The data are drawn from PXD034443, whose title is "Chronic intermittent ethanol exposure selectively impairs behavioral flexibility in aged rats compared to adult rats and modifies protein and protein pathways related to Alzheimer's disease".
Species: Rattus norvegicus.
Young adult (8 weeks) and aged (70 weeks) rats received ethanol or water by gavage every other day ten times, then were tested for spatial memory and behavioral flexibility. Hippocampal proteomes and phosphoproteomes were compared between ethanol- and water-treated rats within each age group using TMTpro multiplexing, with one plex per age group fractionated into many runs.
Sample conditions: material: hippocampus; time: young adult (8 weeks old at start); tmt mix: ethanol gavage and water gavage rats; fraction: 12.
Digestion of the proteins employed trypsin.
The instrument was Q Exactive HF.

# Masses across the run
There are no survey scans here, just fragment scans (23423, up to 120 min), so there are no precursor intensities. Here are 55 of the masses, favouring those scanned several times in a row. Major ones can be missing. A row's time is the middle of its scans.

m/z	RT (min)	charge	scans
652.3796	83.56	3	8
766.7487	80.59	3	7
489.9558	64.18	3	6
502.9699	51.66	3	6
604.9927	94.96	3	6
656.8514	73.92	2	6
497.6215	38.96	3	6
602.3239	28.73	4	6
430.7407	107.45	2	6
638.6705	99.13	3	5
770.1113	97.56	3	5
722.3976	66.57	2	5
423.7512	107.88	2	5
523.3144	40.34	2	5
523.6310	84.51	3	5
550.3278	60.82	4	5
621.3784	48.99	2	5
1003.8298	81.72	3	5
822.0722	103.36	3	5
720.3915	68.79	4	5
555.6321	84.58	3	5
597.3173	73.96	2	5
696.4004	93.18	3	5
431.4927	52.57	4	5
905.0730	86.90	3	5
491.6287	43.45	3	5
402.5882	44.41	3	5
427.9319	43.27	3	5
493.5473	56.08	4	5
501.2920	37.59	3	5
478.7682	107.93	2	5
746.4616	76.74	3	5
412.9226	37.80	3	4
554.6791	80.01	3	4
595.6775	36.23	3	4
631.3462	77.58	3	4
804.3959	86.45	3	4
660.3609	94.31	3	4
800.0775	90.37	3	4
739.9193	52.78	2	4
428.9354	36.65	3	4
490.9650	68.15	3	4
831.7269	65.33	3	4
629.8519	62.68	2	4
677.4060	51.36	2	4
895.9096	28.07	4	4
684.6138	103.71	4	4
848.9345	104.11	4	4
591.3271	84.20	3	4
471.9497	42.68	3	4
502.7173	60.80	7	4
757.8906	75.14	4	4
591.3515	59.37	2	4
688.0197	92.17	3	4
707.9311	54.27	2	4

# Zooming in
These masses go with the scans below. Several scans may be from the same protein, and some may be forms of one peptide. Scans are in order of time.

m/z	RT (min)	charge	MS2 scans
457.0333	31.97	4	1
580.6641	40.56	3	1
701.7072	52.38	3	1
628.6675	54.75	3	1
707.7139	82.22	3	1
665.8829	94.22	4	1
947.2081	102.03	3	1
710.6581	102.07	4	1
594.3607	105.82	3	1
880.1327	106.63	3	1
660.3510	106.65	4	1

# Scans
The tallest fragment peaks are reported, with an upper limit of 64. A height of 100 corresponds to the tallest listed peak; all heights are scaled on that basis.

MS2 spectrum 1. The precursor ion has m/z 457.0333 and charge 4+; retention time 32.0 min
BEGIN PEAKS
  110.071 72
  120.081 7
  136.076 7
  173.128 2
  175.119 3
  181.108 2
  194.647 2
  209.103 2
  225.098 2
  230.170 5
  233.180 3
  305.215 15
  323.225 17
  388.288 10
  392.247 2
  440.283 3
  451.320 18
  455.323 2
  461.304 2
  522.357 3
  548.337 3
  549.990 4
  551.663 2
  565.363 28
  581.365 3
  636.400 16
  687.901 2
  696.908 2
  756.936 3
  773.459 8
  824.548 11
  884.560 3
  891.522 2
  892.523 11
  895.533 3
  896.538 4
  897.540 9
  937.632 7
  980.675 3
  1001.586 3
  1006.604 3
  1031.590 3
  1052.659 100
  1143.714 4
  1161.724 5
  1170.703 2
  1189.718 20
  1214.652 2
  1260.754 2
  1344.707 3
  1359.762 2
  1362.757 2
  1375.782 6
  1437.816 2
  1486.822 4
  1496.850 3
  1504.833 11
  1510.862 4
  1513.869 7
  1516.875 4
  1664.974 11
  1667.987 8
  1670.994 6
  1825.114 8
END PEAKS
Candidate sequences:
- [+304.2071]-SK[+304.2071]LDHANK[+304.2071] - 99%
Source protein: CAP-Gly domain-containing linker protein 1 (Clip1, Q9JK25)
Peak labels: [(110.071, "imm. H"), (181.108, "int. HA-CO"), (209.103, "int. HA"), (305.215, "intact tag"), (392.247, "b1+"), (451.320, "y1+"), (548.337, "y2-NH3+"), (565.363, "y2+"), (636.400, "y3+"), (687.901, "b7++"), (773.459, "y4+"), (824.548, "b2+"), (937.632, "b3+"), (1052.659, "b4+"), (1161.724, "a5+"), (1189.718, "b5+"), (1260.754, "b6+"), (1825.114, "prec+")]

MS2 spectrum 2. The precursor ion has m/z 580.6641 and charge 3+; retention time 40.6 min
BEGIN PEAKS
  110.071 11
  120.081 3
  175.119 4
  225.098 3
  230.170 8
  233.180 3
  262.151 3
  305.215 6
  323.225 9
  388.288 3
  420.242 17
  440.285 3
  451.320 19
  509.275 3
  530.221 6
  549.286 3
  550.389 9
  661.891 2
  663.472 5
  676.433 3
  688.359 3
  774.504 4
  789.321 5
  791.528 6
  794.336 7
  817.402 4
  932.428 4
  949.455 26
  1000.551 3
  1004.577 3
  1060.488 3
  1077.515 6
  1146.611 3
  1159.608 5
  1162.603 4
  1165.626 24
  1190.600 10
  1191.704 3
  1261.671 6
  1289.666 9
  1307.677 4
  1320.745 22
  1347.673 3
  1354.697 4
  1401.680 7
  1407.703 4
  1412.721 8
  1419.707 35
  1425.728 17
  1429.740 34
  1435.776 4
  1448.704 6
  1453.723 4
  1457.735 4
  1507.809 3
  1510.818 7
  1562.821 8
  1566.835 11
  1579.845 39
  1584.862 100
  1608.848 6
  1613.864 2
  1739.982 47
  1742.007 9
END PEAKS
Candidate sequences:
- [+304.2071]-DEREDQLVK[+304.2071] - 99%
Source protein: CAP-Gly domain-containing linker protein 1 (Clip1, Q9JK25)
Peak labels: [(305.215, "intact tag"), (420.242, "b1+"), (451.320, "y1+"), (530.221, "int. ERED"), (549.286, "b2+"), (550.389, "y2+"), (663.472, "y3+"), (688.359, "b3-NH3+"), (774.504, "y4-NH3+"), (791.528, "y4+"), (817.402, "b4-NH3+"), (932.428, "b5-NH3+"), (949.455, "b5+"), (1060.488, "b6-NH3+"), (1077.515, "b6+"), (1162.603, "a7+"), (1190.600, "b7+"), (1191.704, "y7+"), (1261.671, "a8+"), (1289.666, "b8+"), (1320.745, "y8+"), (1739.982, "prec+")]

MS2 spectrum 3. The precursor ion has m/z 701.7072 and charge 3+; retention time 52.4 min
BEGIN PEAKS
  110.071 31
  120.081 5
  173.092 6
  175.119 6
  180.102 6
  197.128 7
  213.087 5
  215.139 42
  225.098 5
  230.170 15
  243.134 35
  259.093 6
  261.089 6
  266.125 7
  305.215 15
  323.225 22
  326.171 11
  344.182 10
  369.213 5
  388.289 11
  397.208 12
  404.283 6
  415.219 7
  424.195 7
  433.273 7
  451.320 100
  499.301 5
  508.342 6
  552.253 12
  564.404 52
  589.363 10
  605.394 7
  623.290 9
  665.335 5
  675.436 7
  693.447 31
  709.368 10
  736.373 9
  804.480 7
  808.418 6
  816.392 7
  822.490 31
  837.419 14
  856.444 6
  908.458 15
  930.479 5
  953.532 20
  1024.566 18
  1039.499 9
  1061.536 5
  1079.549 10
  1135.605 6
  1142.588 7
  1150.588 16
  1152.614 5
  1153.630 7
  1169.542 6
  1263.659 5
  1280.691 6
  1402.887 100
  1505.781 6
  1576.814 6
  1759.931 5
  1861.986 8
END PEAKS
Candidate sequences:
- LETAIASHQQAMEELK[+304.2071] - 99%
Source protein: CAP-Gly domain-containing linker protein 1 (Clip1, Q9JK25)
Peak labels: [(110.071, "imm. H"), (173.092, "int. TA"), (215.139, "a2+"), (225.098, "int. SH"), (243.134, "b2+"), (259.093, "int. EE"), (261.089, "int. ME"), (266.125, "int. HQ"), (305.215, "intact tag"), (326.171, "b3-H2O+"), (344.182, "b3+"), (397.208, "b4-H2O+"), (415.219, "b4+"), (424.195, "int. ASHQ"), (451.320, "y1+"), (564.404, "y2+"), (675.436, "y3-H2O+"), (693.447, "y3+"), (804.480, "y4-H2O+"), (822.490, "y4+"), (953.532, "y5+"), (1024.566, "y6+"), (1061.536, "b10-H2O+"), (1079.549, "b10+"), (1135.605, "y7-NH3+"), (1150.588, "b11+"), (1263.659, "y8-NH3+"), (1280.691, "y8+"), (1759.931, "y13+")]

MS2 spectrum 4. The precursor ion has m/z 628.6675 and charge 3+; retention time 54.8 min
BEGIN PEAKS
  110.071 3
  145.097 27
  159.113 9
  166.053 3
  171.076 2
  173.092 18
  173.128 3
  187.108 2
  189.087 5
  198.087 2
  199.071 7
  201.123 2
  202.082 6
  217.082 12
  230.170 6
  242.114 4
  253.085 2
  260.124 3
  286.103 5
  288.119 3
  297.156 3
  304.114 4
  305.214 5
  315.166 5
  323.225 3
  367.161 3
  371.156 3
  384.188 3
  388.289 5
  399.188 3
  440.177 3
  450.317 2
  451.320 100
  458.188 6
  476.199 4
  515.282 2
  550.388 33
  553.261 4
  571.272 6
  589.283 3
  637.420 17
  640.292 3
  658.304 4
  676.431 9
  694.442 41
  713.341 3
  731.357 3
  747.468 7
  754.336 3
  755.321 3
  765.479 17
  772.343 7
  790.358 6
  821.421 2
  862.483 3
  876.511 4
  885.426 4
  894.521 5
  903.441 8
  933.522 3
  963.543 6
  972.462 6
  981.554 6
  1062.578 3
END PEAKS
Candidate sequences:
- TASESISNLSEAGSVK[+304.2071] - 99%
Source protein: CAP-Gly domain-containing linker protein 1 (Clip1, Q9JK25)
Peak labels: [(145.097, "a2+"), (159.113, "int. SV-CO"), (173.092, "b2+"), (173.128, "int. SI-CO"), (187.108, "int. SV"), (189.087, "int. SE-CO"), (199.071, "int. SE-H2O"), (201.123, "int. SI"), (202.082, "int. SN"), (217.082, "int. SE"), (242.114, "b3-H2O+"), (260.124, "b3+"), (286.103, "int. SES-H2O"), (288.119, "int. ASE"), (297.156, "int. ISN-H2O"), (304.114, "int. SES"), (305.214, "intact tag"), (315.166, "int. ISN"), (371.156, "b4-H2O+"), (451.320, "y1+"), (458.188, "b5-H2O+"), (476.199, "b5+"), (550.388, "y2+"), (571.272, "b6-H2O+"), (589.283, "b6+"), (637.420, "y3+"), (658.304, "b7-H2O+"), (676.431, "y4-H2O+"), (694.442, "y4+"), (747.468, "y5-H2O+"), (765.479, "y5+"), (772.343, "b8-H2O+"), (790.358, "b8+"), (876.511, "y6-H2O+"), (885.426, "b9-H2O+"), (894.521, "y6+"), (903.441, "b9+"), (963.543, "y7-H2O+"), (972.462, "b10-H2O+"), (981.554, "y7+")]

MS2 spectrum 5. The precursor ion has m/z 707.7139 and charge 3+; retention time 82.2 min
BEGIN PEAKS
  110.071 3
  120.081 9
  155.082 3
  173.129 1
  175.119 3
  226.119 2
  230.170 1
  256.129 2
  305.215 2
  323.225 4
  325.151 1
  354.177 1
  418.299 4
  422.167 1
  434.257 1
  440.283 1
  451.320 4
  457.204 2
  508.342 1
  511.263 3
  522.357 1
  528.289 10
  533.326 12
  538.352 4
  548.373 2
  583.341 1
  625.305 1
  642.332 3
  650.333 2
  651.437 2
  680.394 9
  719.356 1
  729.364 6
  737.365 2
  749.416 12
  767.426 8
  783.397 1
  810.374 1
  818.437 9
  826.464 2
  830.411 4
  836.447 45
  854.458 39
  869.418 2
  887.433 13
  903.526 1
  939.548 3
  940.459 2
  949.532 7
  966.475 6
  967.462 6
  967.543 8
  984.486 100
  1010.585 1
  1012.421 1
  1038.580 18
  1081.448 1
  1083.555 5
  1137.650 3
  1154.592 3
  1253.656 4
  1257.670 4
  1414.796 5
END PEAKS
Candidate sequences:
- [+304.2071]-IDFSSIAVPGTSNPQQR - 99%
Source protein: DNA damage inducible 1 homolog 2 (Ddi2, A0A8I5Y0Y2)
Peak labels: [(120.081, "imm. F"), (155.082, "int. PG"), (175.119, "y1+"), (226.119, "int. PQ"), (256.129, "int. PGT"), (305.215, "intact tag"), (354.177, "int. PQQ"), (418.299, "b1+"), (457.204, "int. PGTSN"), (511.263, "y4-NH3+"), (528.289, "y4+"), (533.326, "b2+"), (625.305, "y5-NH3+"), (642.332, "y5+"), (680.394, "b3+"), (729.364, "y6+"), (749.416, "b4-H2O+"), (767.426, "b4+"), (826.464, "a5+"), (830.411, "y7+"), (836.447, "b5-H2O+"), (854.458, "b5+"), (869.418, "y8-H2O+"), (887.433, "y8+"), (939.548, "a6+"), (949.532, "b6-H2O+"), (966.475, "y9-H2O+"), (967.462, "y9-NH3+"), (967.543, "b6+"), (984.486, "y9+"), (1010.585, "a7+"), (1038.580, "b7+"), (1083.555, "y10+"), (1137.650, "b8+"), (1154.592, "y11+")]

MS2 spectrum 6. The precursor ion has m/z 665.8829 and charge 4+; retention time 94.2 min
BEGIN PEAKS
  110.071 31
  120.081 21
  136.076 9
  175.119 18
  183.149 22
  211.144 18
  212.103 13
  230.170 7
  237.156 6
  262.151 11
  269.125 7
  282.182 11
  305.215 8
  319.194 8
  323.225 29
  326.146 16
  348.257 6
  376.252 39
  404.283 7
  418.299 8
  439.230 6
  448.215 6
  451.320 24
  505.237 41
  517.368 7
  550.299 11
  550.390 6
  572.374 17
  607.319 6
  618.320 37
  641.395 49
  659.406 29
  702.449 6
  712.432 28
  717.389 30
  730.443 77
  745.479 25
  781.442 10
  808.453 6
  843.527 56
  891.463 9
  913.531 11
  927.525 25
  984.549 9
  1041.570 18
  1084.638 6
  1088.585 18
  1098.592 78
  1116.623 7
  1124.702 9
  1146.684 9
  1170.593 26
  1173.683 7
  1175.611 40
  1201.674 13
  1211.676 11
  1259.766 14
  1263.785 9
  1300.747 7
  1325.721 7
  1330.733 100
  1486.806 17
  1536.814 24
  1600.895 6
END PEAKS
Candidate sequences:
- [+304.2071]-APVSALPLAPNNLGGGPIVLGGESR - 99%
Source protein: Syntaxin-5 (Stx5, Q08851)
Peak labels: [(175.119, "y1+"), (183.149, "int. LP-CO"), (211.144, "int. LP"), (212.103, "int. PN"), (262.151, "y2+"), (269.125, "int. GGGP"), (282.182, "int. ALP"), (305.215, "intact tag"), (326.146, "int. PNN"), (348.257, "a1+"), (376.252, "b1+"), (439.230, "int. PNNL"), (448.215, "y4+"), (505.237, "y5+"), (572.374, "b3+"), (607.319, "int. PLAPNN"), (618.320, "y6+"), (641.395, "b4-H2O+"), (659.406, "b4+"), (702.449, "a5+"), (712.432, "b5-H2O+"), (717.389, "y7+"), (730.443, "b5+"), (843.527, "b6+"), (927.525, "y9+"), (984.549, "y10+"), (1041.570, "y11+"), (1098.592, "y12+"), (1124.702, "b9+"), (1211.676, "y13+"), (1325.721, "y14+"), (1536.814, "y16+")]

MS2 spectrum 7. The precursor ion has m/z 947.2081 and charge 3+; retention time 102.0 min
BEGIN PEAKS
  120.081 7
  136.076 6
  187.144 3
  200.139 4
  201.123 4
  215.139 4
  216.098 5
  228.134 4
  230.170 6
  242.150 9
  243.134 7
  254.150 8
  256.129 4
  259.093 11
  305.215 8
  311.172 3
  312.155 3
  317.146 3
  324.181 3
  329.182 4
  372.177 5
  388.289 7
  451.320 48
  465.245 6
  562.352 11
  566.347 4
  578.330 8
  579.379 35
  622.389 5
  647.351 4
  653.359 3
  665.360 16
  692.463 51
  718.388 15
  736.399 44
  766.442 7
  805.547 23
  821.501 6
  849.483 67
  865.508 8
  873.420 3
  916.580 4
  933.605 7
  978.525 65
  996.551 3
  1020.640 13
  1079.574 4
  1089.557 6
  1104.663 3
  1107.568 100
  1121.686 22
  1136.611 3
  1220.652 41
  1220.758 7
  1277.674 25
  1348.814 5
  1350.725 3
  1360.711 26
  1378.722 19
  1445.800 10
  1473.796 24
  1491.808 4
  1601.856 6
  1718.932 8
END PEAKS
Candidate sequences:
- [+304.2071]-C[+57.0215]LSALEELGTLQVTSQILQK[+304.2071] - 99%
Source protein: Hepatoma-derived growth factor-related protein 2 (Hdgfl2, Q925G1)
Peak labels: [(187.144, "int. TL-CO"), (200.139, "int. QV-CO"), (201.123, "int. LS"), (215.139, "int. TL"), (216.098, "int. SQ"), (228.134, "int. QV"), (242.150, "int. LQ"), (243.134, "int. LE"), (259.093, "int. EE"), (305.215, "intact tag"), (311.172, "int. QVT-H2O"), (317.146, "int. TSQ"), (329.182, "int. QVT"), (372.177, "int. LEE"), (451.320, "y1+"), (465.245, "b1+"), (562.352, "y2-NH3+"), (578.330, "b2+"), (579.379, "y2+"), (647.351, "b3-H2O+"), (665.360, "b3+"), (692.463, "y3+"), (718.388, "b4-H2O+"), (736.399, "b4+"), (805.547, "y4+"), (849.483, "b5+"), (916.580, "y5-NH3+"), (933.605, "y5+"), (978.525, "b6+"), (1020.640, "y6+"), (1079.574, "a7+"), (1089.557, "b7-H2O+"), (1104.663, "y7-NH3+"), (1107.568, "b7+"), (1121.686, "y7+"), (1220.652, "b8+"), (1220.758, "y8+"), (1277.674, "b9+"), (1348.814, "y9+"), (1350.725, "a10+"), (1360.711, "b10-H2O+"), (1378.722, "b10+"), (1473.796, "b11-H2O+"), (1491.808, "b11+"), (1601.856, "b12-H2O+"), (1718.932, "b13+")]
Probable second peptide in the scan: [+304.2071]-YNALVMSAFNNDAGFVAALDK[+304.2071] (3+), giving y2+ 566.347, b3+ 653.359, b4+ 766.442, y5+ 821.501, b5+ 865.508, b6+ 996.551

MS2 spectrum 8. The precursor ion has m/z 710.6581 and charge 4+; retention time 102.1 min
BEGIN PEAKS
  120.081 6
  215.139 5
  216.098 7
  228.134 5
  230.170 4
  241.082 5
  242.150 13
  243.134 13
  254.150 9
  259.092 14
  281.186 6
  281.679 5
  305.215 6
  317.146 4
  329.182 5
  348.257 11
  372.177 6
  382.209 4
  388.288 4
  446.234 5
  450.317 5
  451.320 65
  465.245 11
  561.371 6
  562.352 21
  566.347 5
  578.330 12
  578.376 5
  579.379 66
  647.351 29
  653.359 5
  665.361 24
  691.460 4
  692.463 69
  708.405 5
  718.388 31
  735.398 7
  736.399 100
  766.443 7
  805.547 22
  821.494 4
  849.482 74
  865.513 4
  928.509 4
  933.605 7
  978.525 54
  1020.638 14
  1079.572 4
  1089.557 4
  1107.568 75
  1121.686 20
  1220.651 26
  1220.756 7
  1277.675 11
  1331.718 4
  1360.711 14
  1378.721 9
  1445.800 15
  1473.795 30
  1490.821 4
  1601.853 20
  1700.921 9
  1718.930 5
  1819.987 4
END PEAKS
Same neutral mass as scan 7, at another charge and at about the same time. Shared peaks include scan 7's y1+, y2+, y3+, y4+, y5+, y6+, y7+ and y8+.
Candidate sequences:
- [+304.2071]-C[+57.0215]LSALEELGTLQVTSQILQK[+304.2071] - 99%
Source protein: Hepatoma-derived growth factor-related protein 2 (Hdgfl2, Q925G1)
Peak labels: [(215.139, "int. TL"), (216.098, "int. SQ"), (228.134, "int. QV"), (241.082, "int. EE-H2O"), (242.150, "int. LQ"), (243.134, "int. LE"), (259.092, "int. EE"), (281.679, "y2-NH3++"), (305.215, "intact tag"), (317.146, "int. TSQ"), (329.182, "int. QVT"), (372.177, "int. LEE"), (451.320, "y1+"), (465.245, "b1+"), (561.371, "y2-H2O+"), (562.352, "y2-NH3+"), (578.330, "b2+"), (579.379, "y2+"), (647.351, "b3-H2O+"), (665.361, "b3+"), (692.463, "y3+"), (708.405, "a4+"), (718.388, "b4-H2O+"), (736.399, "b4+"), (805.547, "y4+"), (849.482, "b5+"), (933.605, "y5+"), (978.525, "b6+"), (1020.638, "y6+"), (1079.572, "a7+"), (1089.557, "b7-H2O+"), (1107.568, "b7+"), (1121.686, "y7+"), (1220.651, "b8+"), (1220.756, "y8+"), (1277.675, "b9+"), (1360.711, "b10-H2O+"), (1378.721, "b10+"), (1473.795, "b11-H2O+"), (1601.853, "b12-H2O+"), (1700.921, "b13-H2O+"), (1718.930, "b13+"), (1819.987, "b14+")]

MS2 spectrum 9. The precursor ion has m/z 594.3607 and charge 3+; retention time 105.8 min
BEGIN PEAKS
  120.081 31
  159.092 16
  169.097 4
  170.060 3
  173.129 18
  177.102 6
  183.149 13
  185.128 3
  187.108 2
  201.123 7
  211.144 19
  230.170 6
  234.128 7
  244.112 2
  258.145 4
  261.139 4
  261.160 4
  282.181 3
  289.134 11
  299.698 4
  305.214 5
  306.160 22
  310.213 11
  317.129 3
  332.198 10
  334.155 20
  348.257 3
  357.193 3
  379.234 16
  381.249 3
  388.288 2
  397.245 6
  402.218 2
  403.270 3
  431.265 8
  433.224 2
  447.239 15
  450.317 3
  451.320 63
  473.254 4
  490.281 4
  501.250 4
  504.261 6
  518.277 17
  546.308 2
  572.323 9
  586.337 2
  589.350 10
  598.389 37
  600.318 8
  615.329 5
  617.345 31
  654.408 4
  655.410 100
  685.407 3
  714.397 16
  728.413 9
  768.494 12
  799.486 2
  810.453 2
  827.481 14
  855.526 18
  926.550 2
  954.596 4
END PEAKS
Candidate sequences:
- WFLAVPLVSLGFK[+304.2071] - 99%
Source protein: NADH dehydrogenase [ubiquinone] 1 alpha subcomplex subunit 9, mitochondrial (Ndufa9, Q5BK63)
Peak labels: [(120.081, "imm. F"), (159.092, "imm. W"), (169.097, "int. VS-H2O"), (173.129, "int. SL-CO"), (183.149, "int. PL-CO"), (185.128, "int. LA"), (187.108, "int. VS"), (201.123, "int. SL"), (211.144, "int. PL"), (258.145, "int. SLG"), (261.160, "int. FL"), (299.698, "y2++"), (305.214, "intact tag"), (306.160, "a2+"), (310.213, "int. VPL"), (332.198, "int. FLA"), (334.155, "b2+"), (381.249, "int. LAVP"), (397.245, "int. PLVS"), (431.265, "int. FLAV"), (447.239, "b3+"), (451.320, "y1+"), (490.281, "a4+"), (518.277, "b4+"), (589.350, "a5+"), (598.389, "y2+"), (617.345, "b5+"), (655.410, "y3+"), (714.397, "b6+"), (768.494, "y4+"), (799.486, "a7+"), (827.481, "b7+"), (855.526, "y5+"), (926.550, "b8+"), (954.596, "y6+")]

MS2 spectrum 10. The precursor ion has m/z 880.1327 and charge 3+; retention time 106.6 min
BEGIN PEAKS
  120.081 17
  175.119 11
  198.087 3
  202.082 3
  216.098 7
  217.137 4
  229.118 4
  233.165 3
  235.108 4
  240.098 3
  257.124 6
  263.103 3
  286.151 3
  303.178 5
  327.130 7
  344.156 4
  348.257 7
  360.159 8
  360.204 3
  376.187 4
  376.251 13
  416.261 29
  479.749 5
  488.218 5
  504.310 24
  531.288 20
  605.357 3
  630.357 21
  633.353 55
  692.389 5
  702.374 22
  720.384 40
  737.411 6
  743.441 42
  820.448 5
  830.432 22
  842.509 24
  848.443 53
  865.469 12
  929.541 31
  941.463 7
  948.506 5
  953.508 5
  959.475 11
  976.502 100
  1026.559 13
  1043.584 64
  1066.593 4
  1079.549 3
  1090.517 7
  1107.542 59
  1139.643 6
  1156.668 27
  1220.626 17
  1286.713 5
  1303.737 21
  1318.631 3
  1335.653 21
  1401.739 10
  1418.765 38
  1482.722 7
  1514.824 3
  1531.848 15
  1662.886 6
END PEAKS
Candidate sequences:
- [+304.2071]-AQESQQMIDFLNSVIVDLQR - 99%
Source protein: CAP-Gly domain-containing linker protein 1 (Clip1, Q9JK25)
Peak labels: [(120.081, "imm. F"), (175.119, "y1+"), (198.087, "int. SQ-H2O"), (202.082, "int. NS"), (216.098, "int. SQ"), (229.118, "int. ID"), (235.108, "int. DF-CO"), (257.124, "int. QQ"), (263.103, "int. DF"), (286.151, "y2-NH3+"), (303.178, "y2+"), (344.156, "int. SQQ"), (348.257, "a1+"), (360.159, "int. MID"), (376.187, "int. IDF"), (376.251, "b1+"), (416.261, "y3+"), (488.218, "int. QMID"), (504.310, "b2+"), (531.288, "y4+"), (605.357, "a3+"), (630.357, "y5+"), (633.353, "b3+"), (692.389, "a4+"), (702.374, "b4-H2O+"), (720.384, "b4+"), (743.441, "y6+"), (820.448, "a5+"), (830.432, "b5-H2O+"), (842.509, "y7+"), (848.443, "b5+"), (929.541, "y8+"), (948.506, "a6+"), (959.475, "b6-NH3+"), (976.502, "b6+"), (1026.559, "y9-NH3+"), (1043.584, "y9+"), (1079.549, "a7+"), (1090.517, "b7-NH3+"), (1107.542, "b7+"), (1139.643, "y10-NH3+"), (1156.668, "y10+"), (1220.626, "b8+"), (1286.713, "y11-NH3+"), (1303.737, "y11+"), (1318.631, "b9-NH3+"), (1335.653, "b9+"), (1401.739, "y12-NH3+"), (1418.765, "y12+"), (1482.722, "b10+"), (1514.824, "y13-NH3+"), (1531.848, "y13+"), (1662.886, "y14+")]

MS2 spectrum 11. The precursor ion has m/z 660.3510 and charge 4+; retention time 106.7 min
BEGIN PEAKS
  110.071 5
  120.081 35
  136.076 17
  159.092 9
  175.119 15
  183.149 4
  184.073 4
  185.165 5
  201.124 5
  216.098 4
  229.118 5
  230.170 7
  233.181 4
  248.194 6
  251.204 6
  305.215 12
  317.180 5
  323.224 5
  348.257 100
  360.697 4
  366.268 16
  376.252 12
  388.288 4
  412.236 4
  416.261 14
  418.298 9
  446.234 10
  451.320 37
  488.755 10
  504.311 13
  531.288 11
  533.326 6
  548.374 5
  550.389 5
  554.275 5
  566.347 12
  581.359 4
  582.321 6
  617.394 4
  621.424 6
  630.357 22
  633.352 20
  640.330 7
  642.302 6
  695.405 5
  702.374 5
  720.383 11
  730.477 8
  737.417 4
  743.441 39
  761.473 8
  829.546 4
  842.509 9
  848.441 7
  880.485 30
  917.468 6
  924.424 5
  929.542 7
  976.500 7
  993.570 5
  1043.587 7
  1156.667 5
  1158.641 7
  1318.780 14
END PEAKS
The same neutral mass as scan 10, in a different charge state and at about the same time. Shared peaks include scan 10's y3+, y4+, y5+, y6+, y7+, y8+, y9+ and y10+.
Candidate sequences:
- [+304.2071]-AQESQQMIDFLNSVIVDLQR - 99%
Source protein: CAP-Gly domain-containing linker protein 1 (Clip1, Q9JK25)
Peak labels: [(120.081, "imm. F"), (175.119, "y1+"), (201.124, "int. ID-CO"), (216.098, "int. SQ"), (229.118, "int. ID"), (305.215, "intact tag"), (348.257, "a1+"), (376.252, "b1+"), (416.261, "y3+"), (504.311, "b2+"), (531.288, "y4+"), (630.357, "y5+"), (633.352, "b3+"), (702.374, "b4-H2O+"), (720.383, "b4+"), (743.441, "y6+"), (842.509, "y7+"), (848.441, "b5+"), (929.542, "y8+"), (976.500, "b6+"), (1043.587, "y9+"), (1156.667, "y10+")]

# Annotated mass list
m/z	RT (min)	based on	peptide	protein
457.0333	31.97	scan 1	[+304.2071]-SK[+304.2071]LDHANK[+304.2071]	Clip1
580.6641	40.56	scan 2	[+304.2071]-DEREDQLVK[+304.2071]	Clip1
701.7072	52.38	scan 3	LETAIASHQQAMEELK[+304.2071]	Clip1
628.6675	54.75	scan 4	TASESISNLSEAGSVK[+304.2071]	Clip1
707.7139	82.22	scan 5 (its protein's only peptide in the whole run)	[+304.2071]-IDFSSIAVPGTSNPQQR	Ddi2 (rests on one peptide)
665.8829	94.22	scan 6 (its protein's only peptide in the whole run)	[+304.2071]-APVSALPLAPNNLGGGPIVLGGESR	Stx5 (rests on one peptide)
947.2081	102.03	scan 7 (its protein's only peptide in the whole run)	[+304.2071]-C[+57.0215]LSALEELGTLQVTSQILQK[+304.2071]	Hdgfl2 (rests on one peptide)
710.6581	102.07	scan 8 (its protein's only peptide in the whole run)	[+304.2071]-C[+57.0215]LSALEELGTLQVTSQILQK[+304.2071]	Hdgfl2 (rests on one peptide)
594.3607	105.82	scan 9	WFLAVPLVSLGFK[+304.2071]	Ndufa9
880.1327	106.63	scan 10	[+304.2071]-AQESQQMIDFLNSVIVDLQR	Clip1
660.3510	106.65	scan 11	[+304.2071]-AQESQQMIDFLNSVIVDLQR	Clip1

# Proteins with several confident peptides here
- Scans 1, 2, 3, 4, 10 and 11: 5 peptides of CAP-Gly domain-containing linker protein 1 (Clip1, Q9JK25). These scans cover residues 190-205, 595-602, 615-630, 786-794 and 1198-1217 of its 1320 residues.